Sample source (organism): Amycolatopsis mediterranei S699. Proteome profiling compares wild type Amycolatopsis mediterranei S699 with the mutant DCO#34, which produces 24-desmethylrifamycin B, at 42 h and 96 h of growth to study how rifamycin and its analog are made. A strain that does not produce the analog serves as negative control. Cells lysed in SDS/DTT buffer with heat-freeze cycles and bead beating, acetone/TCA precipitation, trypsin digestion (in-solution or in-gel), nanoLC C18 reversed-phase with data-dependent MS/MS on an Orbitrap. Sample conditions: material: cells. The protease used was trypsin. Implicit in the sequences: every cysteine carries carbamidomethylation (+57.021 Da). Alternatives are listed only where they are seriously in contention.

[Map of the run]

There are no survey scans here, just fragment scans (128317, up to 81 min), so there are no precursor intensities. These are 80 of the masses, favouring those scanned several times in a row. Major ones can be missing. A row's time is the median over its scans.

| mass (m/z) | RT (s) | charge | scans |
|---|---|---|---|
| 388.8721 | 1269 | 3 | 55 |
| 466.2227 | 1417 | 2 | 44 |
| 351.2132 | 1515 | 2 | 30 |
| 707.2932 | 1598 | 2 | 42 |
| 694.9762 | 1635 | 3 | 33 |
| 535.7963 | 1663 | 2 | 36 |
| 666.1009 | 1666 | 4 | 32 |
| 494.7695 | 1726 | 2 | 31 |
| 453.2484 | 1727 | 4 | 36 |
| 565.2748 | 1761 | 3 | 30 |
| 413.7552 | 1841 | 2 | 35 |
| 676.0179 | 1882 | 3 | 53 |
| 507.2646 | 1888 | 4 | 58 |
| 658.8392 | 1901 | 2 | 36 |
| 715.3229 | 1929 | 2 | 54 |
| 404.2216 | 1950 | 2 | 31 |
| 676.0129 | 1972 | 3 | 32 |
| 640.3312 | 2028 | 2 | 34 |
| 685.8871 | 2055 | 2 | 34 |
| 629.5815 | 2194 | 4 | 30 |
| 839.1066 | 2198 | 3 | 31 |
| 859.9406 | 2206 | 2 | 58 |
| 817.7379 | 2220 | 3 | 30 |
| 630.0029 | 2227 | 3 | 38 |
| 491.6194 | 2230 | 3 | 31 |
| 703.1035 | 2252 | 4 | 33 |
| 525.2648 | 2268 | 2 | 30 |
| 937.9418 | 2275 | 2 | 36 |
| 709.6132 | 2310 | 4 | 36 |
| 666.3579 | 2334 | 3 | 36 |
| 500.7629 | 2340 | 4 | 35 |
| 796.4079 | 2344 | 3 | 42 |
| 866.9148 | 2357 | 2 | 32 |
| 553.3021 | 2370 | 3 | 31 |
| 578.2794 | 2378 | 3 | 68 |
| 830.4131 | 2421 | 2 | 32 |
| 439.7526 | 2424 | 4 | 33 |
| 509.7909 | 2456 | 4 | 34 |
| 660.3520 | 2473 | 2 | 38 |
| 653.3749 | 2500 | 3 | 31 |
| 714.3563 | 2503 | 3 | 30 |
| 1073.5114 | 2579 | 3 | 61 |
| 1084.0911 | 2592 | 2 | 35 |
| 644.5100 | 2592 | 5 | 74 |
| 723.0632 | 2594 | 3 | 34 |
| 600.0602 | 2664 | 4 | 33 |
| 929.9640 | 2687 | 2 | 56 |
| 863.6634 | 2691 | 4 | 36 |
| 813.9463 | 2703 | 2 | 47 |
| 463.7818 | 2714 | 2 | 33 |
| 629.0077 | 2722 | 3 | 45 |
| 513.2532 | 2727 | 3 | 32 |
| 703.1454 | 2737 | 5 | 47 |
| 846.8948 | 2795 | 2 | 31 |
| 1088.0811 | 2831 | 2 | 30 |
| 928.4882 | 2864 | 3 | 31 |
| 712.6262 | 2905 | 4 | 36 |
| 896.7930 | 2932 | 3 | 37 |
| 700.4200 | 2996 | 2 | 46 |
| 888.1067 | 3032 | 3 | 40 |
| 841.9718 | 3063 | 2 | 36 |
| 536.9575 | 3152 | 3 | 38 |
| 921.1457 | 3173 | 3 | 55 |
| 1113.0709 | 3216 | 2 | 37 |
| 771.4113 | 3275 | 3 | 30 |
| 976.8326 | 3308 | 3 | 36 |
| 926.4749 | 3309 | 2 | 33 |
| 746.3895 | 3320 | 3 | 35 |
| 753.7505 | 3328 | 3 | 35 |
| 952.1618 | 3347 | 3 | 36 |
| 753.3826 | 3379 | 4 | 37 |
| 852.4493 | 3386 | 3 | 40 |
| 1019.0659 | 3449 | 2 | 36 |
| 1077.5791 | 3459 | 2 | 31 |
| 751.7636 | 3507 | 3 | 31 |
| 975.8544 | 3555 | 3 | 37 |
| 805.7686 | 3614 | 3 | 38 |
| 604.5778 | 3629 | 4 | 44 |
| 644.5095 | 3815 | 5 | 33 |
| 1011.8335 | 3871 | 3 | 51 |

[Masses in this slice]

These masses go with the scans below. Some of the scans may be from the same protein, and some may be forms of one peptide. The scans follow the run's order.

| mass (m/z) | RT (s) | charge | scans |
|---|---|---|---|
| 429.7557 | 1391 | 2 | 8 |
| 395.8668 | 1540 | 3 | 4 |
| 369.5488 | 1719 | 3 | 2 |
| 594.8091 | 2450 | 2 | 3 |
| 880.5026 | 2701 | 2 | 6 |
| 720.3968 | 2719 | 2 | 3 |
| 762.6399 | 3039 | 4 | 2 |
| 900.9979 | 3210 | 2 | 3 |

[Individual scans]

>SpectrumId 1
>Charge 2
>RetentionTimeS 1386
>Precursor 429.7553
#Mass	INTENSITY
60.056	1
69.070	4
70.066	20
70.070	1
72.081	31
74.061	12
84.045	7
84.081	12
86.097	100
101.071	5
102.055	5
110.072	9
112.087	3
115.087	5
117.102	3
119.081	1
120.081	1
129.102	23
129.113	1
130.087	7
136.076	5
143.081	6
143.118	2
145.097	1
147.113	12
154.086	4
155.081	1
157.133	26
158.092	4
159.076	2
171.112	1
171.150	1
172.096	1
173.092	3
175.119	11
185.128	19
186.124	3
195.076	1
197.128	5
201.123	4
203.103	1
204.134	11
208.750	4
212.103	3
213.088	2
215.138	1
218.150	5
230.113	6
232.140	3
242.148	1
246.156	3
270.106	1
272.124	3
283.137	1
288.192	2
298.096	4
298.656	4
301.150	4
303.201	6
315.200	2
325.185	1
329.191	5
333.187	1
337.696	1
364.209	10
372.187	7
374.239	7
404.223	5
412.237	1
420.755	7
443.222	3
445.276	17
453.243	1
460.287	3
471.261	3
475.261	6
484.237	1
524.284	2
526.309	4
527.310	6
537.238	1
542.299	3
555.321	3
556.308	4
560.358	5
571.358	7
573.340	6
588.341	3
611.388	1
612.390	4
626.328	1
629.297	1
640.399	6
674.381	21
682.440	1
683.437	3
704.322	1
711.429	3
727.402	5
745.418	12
Interpretation: IATQAAVGK
Conf.: confident
From: Pyruvate dehydrogenase (RAM_23065, A0A9R0U9W6)
Fragment ions:
147.113 y1 +K
204.134 y2 +G
303.201 y3 +V
374.239 y4 +A
445.276 y5 +A
573.340 y6 +Q
674.381 y7 +T
337.696 y7++
745.418 y8 +A
185.128 b2 +IA
556.308 b6
129.102 y1-H2O
130.087 y1-NH3
186.124 y2-H2O
727.402 y8-H2O
364.209 y8-H2O++
157.133 a2
143.118 int(AV-CO)
145.097 int(AT-CO)
155.081 int(AT-H2O)
171.112 int(AV)
173.092 int(AT)
212.103 int(TQ-H2O)
230.113 int(TQ)
242.148 int(AAV)
283.137 int(ATQ-H2O)
301.150 int(ATQ)
372.187 int(ATQA)
72.081 immonium V
74.061 immonium T
84.045 immonium Q-NH3
84.081 immonium K-NH3
86.097 immonium L/I
101.071 immonium Q
Probably co-isolated: AAELAGTAR [z=2] - b2 143.081, y1 175.119, y2 246.156, b3 272.124, y4 404.223, y5 475.261, y6 588.341

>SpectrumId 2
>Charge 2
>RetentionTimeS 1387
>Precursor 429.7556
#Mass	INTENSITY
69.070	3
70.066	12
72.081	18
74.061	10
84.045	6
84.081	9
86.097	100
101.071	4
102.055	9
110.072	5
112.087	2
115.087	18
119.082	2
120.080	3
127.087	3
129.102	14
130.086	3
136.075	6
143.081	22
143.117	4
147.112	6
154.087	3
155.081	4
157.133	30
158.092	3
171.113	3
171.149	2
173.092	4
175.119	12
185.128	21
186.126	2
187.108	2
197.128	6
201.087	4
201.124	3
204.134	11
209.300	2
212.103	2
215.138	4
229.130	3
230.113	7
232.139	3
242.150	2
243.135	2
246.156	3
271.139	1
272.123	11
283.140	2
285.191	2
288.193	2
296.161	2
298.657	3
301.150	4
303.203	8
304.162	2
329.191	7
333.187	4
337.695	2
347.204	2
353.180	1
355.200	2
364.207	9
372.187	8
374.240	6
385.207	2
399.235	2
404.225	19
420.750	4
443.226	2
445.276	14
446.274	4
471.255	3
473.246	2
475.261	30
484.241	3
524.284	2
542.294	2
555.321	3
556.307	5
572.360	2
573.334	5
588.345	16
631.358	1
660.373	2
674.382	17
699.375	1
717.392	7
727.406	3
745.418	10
The same precursor as scan 1 and at about the same time. Recurring here: that scan's y2, y3, y4, y5, y6, y7, y7++ and y8.
Interpretation: IATQAAVGK
Conf.: confident
From: Pyruvate dehydrogenase (RAM_23065, A0A9R0U9W6)
Fragment ions:
147.112 y1 +K
204.134 y2 +G
303.203 y3 +V
374.240 y4 +A
445.276 y5 +A
573.334 y6 +Q
674.382 y7 +T
337.695 y7++
745.418 y8 +A
185.128 b2 +IA
556.307 b6
129.102 y1-H2O
130.086 y1-NH3
187.108 y2-NH3
285.191 y3-H2O
727.406 y8-H2O
364.207 y8-H2O++
157.133 a2
420.750 prec-H2O++
143.117 int(AV-CO)
155.081 int(AT-H2O)
171.113 int(AV)
173.092 int(AT)
212.103 int(TQ-H2O)
230.113 int(TQ)
242.150 int(AAV)
271.139 int(QAA)
283.140 int(ATQ-H2O)
301.150 int(ATQ)
372.187 int(ATQA)
72.081 immonium V
74.061 immonium T
84.045 immonium Q-NH3
84.081 immonium K-NH3
86.097 immonium L/I
101.071 immonium Q
Probably co-isolated: AAELAGTAR [z=2] - b2 143.081, y1 175.119, y2 246.156, b3 272.123, y3 347.204, b4 385.207, y4 404.225, y5 475.261, y6 588.345, y7 717.392

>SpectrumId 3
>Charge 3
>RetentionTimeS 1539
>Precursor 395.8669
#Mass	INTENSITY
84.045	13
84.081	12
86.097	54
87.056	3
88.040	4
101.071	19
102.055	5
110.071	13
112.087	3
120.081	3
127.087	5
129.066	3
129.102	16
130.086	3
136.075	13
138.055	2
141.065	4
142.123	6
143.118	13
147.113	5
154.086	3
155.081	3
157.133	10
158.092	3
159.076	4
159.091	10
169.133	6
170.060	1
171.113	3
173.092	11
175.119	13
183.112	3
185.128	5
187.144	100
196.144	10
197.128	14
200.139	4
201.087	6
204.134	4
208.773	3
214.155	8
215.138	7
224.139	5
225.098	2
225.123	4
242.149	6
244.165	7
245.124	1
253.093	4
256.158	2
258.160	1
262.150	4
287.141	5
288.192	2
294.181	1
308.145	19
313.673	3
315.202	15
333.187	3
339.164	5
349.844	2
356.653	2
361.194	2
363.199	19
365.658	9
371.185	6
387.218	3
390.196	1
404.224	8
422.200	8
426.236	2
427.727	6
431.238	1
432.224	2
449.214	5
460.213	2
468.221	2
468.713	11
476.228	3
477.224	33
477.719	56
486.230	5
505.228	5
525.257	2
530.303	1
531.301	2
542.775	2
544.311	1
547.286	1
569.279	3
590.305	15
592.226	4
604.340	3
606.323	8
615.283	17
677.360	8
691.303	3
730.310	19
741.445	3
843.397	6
Interpretation: TIQLDHDTSR
Conf.: confident
From: Pyruvate dehydrogenase (RAM_23065, A0A9R0U9W6)
Fragment ions:
175.119 y1 +R
262.150 y2 +S
363.199 y3 +T
615.283 y5 +HD
308.145 y5++
730.310 y6 +D
365.658 y6++
843.397 y7 +L
422.200 y7++
486.230 y8++ +Q
542.775 y9++ +I
215.138 b2 +TI
158.092 y1-NH3
245.124 y2-NH3
460.213 y4-H2O
356.653 y6-H2O++
477.224 y8-H2O++
477.719 y8-NH3++
197.128 b2-H2O
187.144 a2
315.202 a3
214.155 int(IQ-CO)
225.098 int(DH-CO)
242.149 int(IQ)
253.093 int(DH)
84.045 immonium Q-NH3
86.097 immonium L/I
88.040 immonium D
101.071 immonium Q
110.071 immonium H
112.087 immonium R-NH3

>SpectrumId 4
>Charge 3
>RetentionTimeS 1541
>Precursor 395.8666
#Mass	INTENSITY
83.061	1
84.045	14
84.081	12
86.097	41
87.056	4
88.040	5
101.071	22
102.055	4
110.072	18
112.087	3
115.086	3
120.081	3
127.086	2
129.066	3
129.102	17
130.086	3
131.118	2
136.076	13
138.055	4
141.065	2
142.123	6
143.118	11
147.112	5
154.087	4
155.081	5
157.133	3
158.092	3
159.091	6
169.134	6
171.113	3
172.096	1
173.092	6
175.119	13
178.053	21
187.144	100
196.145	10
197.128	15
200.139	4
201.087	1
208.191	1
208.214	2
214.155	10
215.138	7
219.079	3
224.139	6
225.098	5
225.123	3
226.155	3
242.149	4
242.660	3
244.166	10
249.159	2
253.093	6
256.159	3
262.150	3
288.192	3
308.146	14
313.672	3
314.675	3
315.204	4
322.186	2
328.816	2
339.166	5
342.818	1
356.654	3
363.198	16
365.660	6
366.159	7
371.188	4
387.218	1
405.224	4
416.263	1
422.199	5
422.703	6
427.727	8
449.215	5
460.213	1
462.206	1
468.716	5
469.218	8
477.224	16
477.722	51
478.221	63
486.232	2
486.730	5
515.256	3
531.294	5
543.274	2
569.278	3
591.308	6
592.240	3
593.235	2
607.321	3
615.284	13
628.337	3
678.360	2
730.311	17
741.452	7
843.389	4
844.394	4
The same precursor as scan 3 and at about the same time. Recurring here: scan 3's y3, y5, y5++, y6, y6++, y7, y7++ and y8++.
Interpretation: TIQLDHDTSR
Conf.: confident
From: Pyruvate dehydrogenase (RAM_23065, A0A9R0U9W6)
Fragment ions:
175.119 y1 +R
262.150 y2 +S
363.198 y3 +T
478.221 y4 +D
615.284 y5 +H
308.146 y5++
730.311 y6 +D
365.660 y6++
843.389 y7 +L
422.199 y7++
486.232 y8++ +Q
215.138 b2 +TI
158.092 y1-NH3
460.213 y4-H2O
356.654 y6-H2O++
477.224 y8-H2O++
477.722 y8-NH3++
197.128 b2-H2O
187.144 a2
315.204 a3
214.155 int(IQ-CO)
225.098 int(DH-CO)
242.149 int(IQ)
253.093 int(DH)
84.045 immonium Q-NH3
86.097 immonium L/I
88.040 immonium D
101.071 immonium Q
110.072 immonium H
112.087 immonium R-NH3
844.394 y7 13C

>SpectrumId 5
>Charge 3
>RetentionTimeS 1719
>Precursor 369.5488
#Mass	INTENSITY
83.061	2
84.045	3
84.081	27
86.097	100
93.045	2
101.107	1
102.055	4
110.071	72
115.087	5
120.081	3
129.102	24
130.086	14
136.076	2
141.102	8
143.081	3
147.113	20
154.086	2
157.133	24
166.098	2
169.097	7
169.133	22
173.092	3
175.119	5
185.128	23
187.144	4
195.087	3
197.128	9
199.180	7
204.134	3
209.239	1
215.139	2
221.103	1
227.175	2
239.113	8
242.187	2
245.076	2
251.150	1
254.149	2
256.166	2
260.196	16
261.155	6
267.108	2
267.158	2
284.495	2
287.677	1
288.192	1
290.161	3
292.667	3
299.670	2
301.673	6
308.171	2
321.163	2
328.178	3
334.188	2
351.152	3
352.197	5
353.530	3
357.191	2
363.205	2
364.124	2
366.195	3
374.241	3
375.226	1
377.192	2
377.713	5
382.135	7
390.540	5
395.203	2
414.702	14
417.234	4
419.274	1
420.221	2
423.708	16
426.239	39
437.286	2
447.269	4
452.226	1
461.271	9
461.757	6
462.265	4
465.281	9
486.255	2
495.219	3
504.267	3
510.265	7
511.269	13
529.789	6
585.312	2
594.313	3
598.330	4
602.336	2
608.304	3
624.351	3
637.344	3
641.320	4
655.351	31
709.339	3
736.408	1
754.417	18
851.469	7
Interpretation: LAAPVGHSLGGK
Conf.: confident
From: Pyruvate dehydrogenase (RAM_23065, A0A9R0U9W6)
Fragment ions:
147.113 y1 +K
204.134 y2 +G
261.155 y3 +G
374.241 y4 +L
461.271 y5 +S
598.330 y6 +H
299.670 y6++
655.351 y7 +G
328.178 y7++
754.417 y8 +V
377.713 y8++
851.469 y9 +P
426.239 y9++
284.495 y9+++
461.757 y10++ +A
308.171 y10+++
185.128 b2 +LA
256.166 b3 +A
129.102 y1-H2O
130.086 y1-NH3
637.344 y7-H2O
736.408 y8-H2O
417.234 y9-H2O++
157.133 a2
115.087 int(AA-CO)
141.102 int(AP-CO)
143.081 int(AA)
169.097 int(AP)
169.133 int(PV-CO)
195.087 int(GH)
197.128 int(PV)
254.149 int(PVG)
395.203 int(GHSL)
84.081 immonium K-NH3
86.097 immonium L/I
101.107 immonium K
110.071 immonium H
Probably co-isolated: HTLLHEDLK [z=3] - b2 239.113, y2 260.196, b3 352.197, b4 465.281, y4 504.267, b5 602.336, y5 641.320

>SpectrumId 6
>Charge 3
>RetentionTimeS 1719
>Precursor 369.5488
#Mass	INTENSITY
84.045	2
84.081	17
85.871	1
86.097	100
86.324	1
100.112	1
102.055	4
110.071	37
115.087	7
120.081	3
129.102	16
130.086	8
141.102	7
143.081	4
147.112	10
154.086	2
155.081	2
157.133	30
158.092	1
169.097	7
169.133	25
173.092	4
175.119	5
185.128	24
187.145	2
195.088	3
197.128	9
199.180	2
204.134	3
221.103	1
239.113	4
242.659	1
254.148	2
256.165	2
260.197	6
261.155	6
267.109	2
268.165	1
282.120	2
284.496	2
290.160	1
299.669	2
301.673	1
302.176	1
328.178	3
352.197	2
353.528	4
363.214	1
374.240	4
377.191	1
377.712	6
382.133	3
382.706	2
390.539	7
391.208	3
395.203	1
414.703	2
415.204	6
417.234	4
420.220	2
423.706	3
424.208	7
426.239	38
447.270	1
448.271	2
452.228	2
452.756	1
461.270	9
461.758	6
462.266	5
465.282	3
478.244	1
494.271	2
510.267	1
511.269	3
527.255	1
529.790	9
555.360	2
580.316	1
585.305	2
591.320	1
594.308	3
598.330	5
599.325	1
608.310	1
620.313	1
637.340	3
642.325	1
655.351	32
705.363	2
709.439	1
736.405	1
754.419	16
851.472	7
The same precursor as scan 5 and at about the same time. Shared peaks include scan 5's y7, y7++, y8, y8++, y9, y9++, y9+++ and y10++.
Interpretation: LAAPVGHSLGGK
Conf.: confident
From: Pyruvate dehydrogenase (RAM_23065, A0A9R0U9W6)
Fragment ions:
147.112 y1 +K
204.134 y2 +G
261.155 y3 +G
374.240 y4 +L
461.270 y5 +S
598.330 y6 +H
299.669 y6++
655.351 y7 +G
328.178 y7++
754.419 y8 +V
377.712 y8++
851.472 y9 +P
426.239 y9++
284.496 y9+++
461.758 y10++ +A
185.128 b2 +LA
256.165 b3 +A
129.102 y1-H2O
130.086 y1-NH3
580.316 y6-H2O
637.340 y7-H2O
736.405 y8-H2O
417.234 y9-H2O++
452.756 y10-H2O++
157.133 a2
115.087 int(AA-CO)
141.102 int(AP-CO)
143.081 int(AA)
169.097 int(AP)
169.133 int(PV-CO)
195.088 int(GH)
197.128 int(PV)
254.148 int(PVG)
268.165 int(APV)
282.120 int(GHS)
391.208 int(PVGH)
395.203 int(GHSL)
591.320 int(PVGHSL)
84.081 immonium K-NH3
86.097 immonium L/I
110.071 immonium H

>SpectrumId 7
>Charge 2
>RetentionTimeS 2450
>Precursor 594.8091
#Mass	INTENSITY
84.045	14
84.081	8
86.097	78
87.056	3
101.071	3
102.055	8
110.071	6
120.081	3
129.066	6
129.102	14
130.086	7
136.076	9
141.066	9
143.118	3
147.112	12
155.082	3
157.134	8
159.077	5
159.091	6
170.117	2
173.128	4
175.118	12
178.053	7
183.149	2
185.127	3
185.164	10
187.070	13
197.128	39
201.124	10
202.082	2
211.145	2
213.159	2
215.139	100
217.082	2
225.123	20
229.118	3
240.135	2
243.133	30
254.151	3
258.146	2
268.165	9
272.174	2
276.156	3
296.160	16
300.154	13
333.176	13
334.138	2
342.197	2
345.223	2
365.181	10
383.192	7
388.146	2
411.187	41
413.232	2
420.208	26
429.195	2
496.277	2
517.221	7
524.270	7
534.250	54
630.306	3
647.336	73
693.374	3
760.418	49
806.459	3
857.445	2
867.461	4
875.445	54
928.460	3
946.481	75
Interpretation: ELADLLNSGEK
Conf.: confident
From: Pyruvate dehydrogenase (RAM_23065, A0A9R0U9W6)
Fragment ions:
147.112 y1 +K
276.156 y2 +E
333.176 y3 +G
420.208 y4 +S
534.250 y5 +N
647.336 y6 +L
760.418 y7 +L
875.445 y8 +D
946.481 y9 +A
243.133 b2 +EL
429.195 b4 +AD
129.102 y1-H2O
130.086 y1-NH3
258.146 y2-H2O
517.221 y5-NH3
630.306 y6-NH3
225.123 b2-H2O
296.160 b3-H2O
411.187 b4-H2O
524.270 b5-H2O
102.055 a1
215.139 a2
157.134 int(LA-CO)
159.077 int(AD-CO)
185.127 int(LA)
187.070 int(AD)
201.124 int(DL-CO)
202.082 int(NS)
229.118 int(DL)
300.154 int(LAD)
388.146 int(NSGE)
84.045 immonium E-H2O
84.081 immonium K-NH3
86.097 immonium L/I
87.056 immonium N

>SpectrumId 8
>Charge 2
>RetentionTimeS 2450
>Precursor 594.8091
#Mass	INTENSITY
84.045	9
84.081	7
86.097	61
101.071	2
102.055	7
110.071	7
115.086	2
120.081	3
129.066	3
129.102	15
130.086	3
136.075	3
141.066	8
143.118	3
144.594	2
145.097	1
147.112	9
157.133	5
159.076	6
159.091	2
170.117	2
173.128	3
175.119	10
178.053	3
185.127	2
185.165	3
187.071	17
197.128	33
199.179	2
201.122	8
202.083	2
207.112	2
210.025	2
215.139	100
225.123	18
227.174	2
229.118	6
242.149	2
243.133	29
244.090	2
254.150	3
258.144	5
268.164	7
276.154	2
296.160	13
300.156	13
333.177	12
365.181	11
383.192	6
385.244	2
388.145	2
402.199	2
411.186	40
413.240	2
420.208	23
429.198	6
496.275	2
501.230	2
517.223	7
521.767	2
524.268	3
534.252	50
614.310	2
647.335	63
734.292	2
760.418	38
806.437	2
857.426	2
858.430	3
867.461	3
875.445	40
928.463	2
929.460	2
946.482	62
Same precursor as scan 7 and at about the same time. Shared peaks include scan 7's y2, y3, y4, y5, y6, y7, y8 and y9.
Interpretation: ELADLLNSGEK
Conf.: confident
From: Pyruvate dehydrogenase (RAM_23065, A0A9R0U9W6)
Fragment ions:
147.112 y1 +K
276.154 y2 +E
333.177 y3 +G
420.208 y4 +S
534.252 y5 +N
647.335 y6 +L
760.418 y7 +L
875.445 y8 +D
946.482 y9 +A
243.133 b2 +EL
429.198 b4 +AD
129.102 y1-H2O
130.086 y1-NH3
258.144 y2-H2O
402.199 y4-H2O
517.223 y5-NH3
928.463 y9-H2O
929.460 y9-NH3
225.123 b2-H2O
296.160 b3-H2O
411.186 b4-H2O
524.268 b5-H2O
102.055 a1
215.139 a2
157.133 int(LA-CO)
159.076 int(AD-CO)
185.127 int(LA)
187.071 int(AD)
199.179 int(LL-CO)
201.122 int(DL-CO)
202.083 int(NS)
227.174 int(LL)
229.118 int(DL)
300.156 int(LAD)
388.145 int(NSGE)
413.240 int(LADL)
84.045 immonium E-H2O
84.081 immonium K-NH3
86.097 immonium L/I

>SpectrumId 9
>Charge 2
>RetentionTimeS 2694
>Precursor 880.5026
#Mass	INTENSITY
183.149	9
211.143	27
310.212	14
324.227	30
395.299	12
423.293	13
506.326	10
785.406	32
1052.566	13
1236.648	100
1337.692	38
Interpretation: LPLVTPSPAVPSPETVR
Conf.: probable
From: Pyruvate dehydrogenase (RAM_23065, A0A9R0U9W6)
Fragment ions:
785.406 y7
1052.566 y10 +PAV
1236.648 y12 +PS
1337.692 y13 +T
211.143 b2 +LP
324.227 b3 +L
423.293 b4 +V
506.326 b5-H2O
183.149 a2
395.299 a4
310.212 int(PLV)

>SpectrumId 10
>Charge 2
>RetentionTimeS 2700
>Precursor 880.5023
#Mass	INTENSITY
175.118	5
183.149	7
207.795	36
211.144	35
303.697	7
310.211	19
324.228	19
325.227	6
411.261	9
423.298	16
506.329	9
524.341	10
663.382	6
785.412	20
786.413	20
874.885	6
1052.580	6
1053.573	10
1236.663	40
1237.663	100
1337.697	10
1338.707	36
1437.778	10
The same precursor as scan 9 and at about the same time. The peaks in common include scan 9's b2, b3, b4, y7, y10, y12 and y13.
Interpretation: LPLVTPSPAVPSPETVR
Conf.: probable
From: Pyruvate dehydrogenase (RAM_23065, A0A9R0U9W6)
Fragment ions:
175.118 y1 +R
785.412 y7
1052.580 y10 +PAV
1236.663 y12 +PS
1337.697 y13 +T
211.144 b2 +LP
324.228 b3 +L
423.298 b4 +V
524.341 b5 +T
506.329 b5-H2O
183.149 a2
310.211 int(PLV)
411.261 int(PLVT)
786.413 y7 13C

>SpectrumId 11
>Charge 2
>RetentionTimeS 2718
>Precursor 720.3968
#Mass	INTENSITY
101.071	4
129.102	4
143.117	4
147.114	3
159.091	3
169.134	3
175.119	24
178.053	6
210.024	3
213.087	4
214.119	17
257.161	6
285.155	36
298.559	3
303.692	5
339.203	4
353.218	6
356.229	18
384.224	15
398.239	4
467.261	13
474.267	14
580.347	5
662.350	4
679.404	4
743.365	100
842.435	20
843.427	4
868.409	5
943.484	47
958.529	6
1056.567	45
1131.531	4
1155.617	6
Interpretation: GGVAVLTVPGDLADR
Conf.: confident
From: Pyruvate dehydrogenase (RAM_23065, A0A9R0U9W6)
Fragment ions:
175.119 y1 +R
474.267 y4 +LAD
743.365 y7 +PGD
842.435 y8 +V
943.484 y9 +T
1056.567 y10 +L
214.119 b3 +GGV
285.155 b4 +A
384.224 b5 +V
580.347 b7-H2O
257.161 a4
356.229 a5

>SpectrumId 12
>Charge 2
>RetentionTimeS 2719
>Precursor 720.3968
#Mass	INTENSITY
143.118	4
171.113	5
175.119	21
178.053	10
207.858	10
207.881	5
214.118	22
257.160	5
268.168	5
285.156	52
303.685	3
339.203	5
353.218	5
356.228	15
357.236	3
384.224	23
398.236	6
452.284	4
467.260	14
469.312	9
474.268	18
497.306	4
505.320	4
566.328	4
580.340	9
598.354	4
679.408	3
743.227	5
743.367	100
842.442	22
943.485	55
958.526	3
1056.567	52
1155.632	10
Same precursor as scan 11 and at about the same time. The peaks in common include scan 11's b4, b5, y1, y4, y7, y8, y9 and y10.
Interpretation: GGVAVLTVPGDLADR
Conf.: confident
From: Pyruvate dehydrogenase (RAM_23065, A0A9R0U9W6)
Fragment ions:
175.119 y1 +R
474.268 y4 +LAD
743.367 y7 +PGD
842.442 y8 +V
943.485 y9 +T
1056.567 y10 +L
1155.632 y11 +V
214.118 b3 +GGV
285.156 b4 +A
384.224 b5 +V
497.306 b6 +L
598.354 b7 +T
580.340 b7-H2O
679.408 b8-H2O
257.160 a4
356.228 a5
469.312 a6
143.118 int(VA-CO)
171.113 int(VA)

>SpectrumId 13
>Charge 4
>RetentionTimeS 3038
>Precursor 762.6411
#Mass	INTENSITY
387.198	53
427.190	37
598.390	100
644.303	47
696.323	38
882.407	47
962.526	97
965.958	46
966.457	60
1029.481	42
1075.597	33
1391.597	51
Interpretation: SGAPVLAIASHIPSNQIGTGFFQETHPDR
Conf.: possible
From: Pyruvate dehydrogenase (RAM_23065, A0A9R0U9W6), if the peptide is right
Fragment ions:
387.198 y3 +PDR
882.407 y7
1029.481 y8 +F
696.323 y12++
965.958 y17++
644.303 y17+++
966.457 y17++ 13C

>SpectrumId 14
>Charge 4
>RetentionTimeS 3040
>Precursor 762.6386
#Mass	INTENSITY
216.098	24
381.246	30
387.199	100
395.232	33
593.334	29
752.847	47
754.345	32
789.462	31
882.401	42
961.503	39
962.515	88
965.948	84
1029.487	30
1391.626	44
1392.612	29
Interpretation: SGAPVLAIASHIPSNQIGTGFFQETHPDR
Conf.: probable
From: Pyruvate dehydrogenase (RAM_23065, A0A9R0U9W6)
Fragment ions:
387.199 y3 +PDR
754.345 y6 +ETH
882.401 y7 +Q
1029.487 y8 +F
1391.626 y12
965.948 y17++
216.098 b3 +SGA
381.246 int(APVL)

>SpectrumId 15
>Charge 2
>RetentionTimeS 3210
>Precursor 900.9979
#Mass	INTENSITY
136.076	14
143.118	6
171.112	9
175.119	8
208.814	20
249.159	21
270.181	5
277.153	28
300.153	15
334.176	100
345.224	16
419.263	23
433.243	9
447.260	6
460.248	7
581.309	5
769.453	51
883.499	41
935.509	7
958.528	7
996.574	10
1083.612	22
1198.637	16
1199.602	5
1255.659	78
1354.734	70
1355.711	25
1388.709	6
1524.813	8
Interpretation: IYGIVGDSLNPIVDAVR
Conf.: confident
From: Pyruvate dehydrogenase (RAM_23065, A0A9R0U9W6)
Fragment ions:
175.119 y1 +R
345.224 y3 +AV
460.248 y4 +D
769.453 y7 +PIV
883.499 y8 +N
996.574 y9 +L
1083.612 y10 +S
1198.637 y11 +D
1255.659 y12 +G
1354.734 y13 +V
1524.813 y15 +GI
277.153 b2 +IY
334.176 b3 +G
447.260 b4 +I
433.243 y8-H2O++
249.159 a2
419.263 a4
143.118 int(GI-CO)
171.112 int(GI)
270.181 int(GIV)
136.076 immonium Y

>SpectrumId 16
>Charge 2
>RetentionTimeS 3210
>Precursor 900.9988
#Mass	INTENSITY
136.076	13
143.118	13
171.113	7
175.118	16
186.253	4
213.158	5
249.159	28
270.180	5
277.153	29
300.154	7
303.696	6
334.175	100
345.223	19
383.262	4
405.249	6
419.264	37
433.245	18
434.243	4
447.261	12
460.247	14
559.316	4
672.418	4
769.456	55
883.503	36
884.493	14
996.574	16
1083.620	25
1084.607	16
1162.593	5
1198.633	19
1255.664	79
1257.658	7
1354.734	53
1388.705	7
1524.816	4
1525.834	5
Same precursor as scan 15 and at about the same time. The peaks in common include that scan's y7, y8, y9, y10, y11, y12, y13 and y15.
Interpretation: IYGIVGDSLNPIVDAVR
Conf.: confident
From: Pyruvate dehydrogenase (RAM_23065, A0A9R0U9W6)
Fragment ions:
175.118 y1 +R
345.223 y3 +AV
460.247 y4 +D
559.316 y5 +V
769.456 y7 +PI
883.503 y8 +N
996.574 y9 +L
1083.620 y10 +S
1198.633 y11 +D
1255.664 y12 +G
1354.734 y13 +V
1524.816 y15 +GI
277.153 b2 +IY
334.175 b3 +G
447.261 b4 +I
433.245 y8-H2O++
249.159 a2
419.264 a4
143.118 int(GI-CO)
171.113 int(GI)
213.158 int(IV)
270.180 int(GIV)
136.076 immonium Y

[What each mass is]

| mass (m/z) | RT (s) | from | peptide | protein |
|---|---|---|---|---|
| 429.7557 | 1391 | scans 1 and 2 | IATQAAVGK | Pyruvate dehydrogenase (A0A9R0U9W6) |
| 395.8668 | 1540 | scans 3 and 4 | TIQLDHDTSR | Pyruvate dehydrogenase (A0A9R0U9W6) |
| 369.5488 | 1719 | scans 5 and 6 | LAAPVGHSLGGK | Pyruvate dehydrogenase (A0A9R0U9W6) |
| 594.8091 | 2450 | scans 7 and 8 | ELADLLNSGEK | Pyruvate dehydrogenase (A0A9R0U9W6) |
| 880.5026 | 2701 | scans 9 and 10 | LPLVTPSPAVPSPETVR | Pyruvate dehydrogenase (A0A9R0U9W6) |
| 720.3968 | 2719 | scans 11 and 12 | GGVAVLTVPGDLADR | Pyruvate dehydrogenase (A0A9R0U9W6) |
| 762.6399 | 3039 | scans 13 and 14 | SGAPVLAIASHIPSNQIGTGFFQETHPDR | Pyruvate dehydrogenase (A0A9R0U9W6) |
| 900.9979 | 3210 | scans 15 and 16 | IYGIVGDSLNPIVDAVR | Pyruvate dehydrogenase (A0A9R0U9W6) |

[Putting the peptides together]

- Scans 1, 2, 3, 4, 5, 6, 7, 8, 9, 10, 11, 12, 14, 15 and 16: 8 peptides of Pyruvate dehydrogenase (RAM_23065, A0A9R0U9W6). These scans cover residues 17-33, 87-115, 139-162, 172-199, 222-233 and 283-292 of its 574 residues. Scan 13 may belong here too.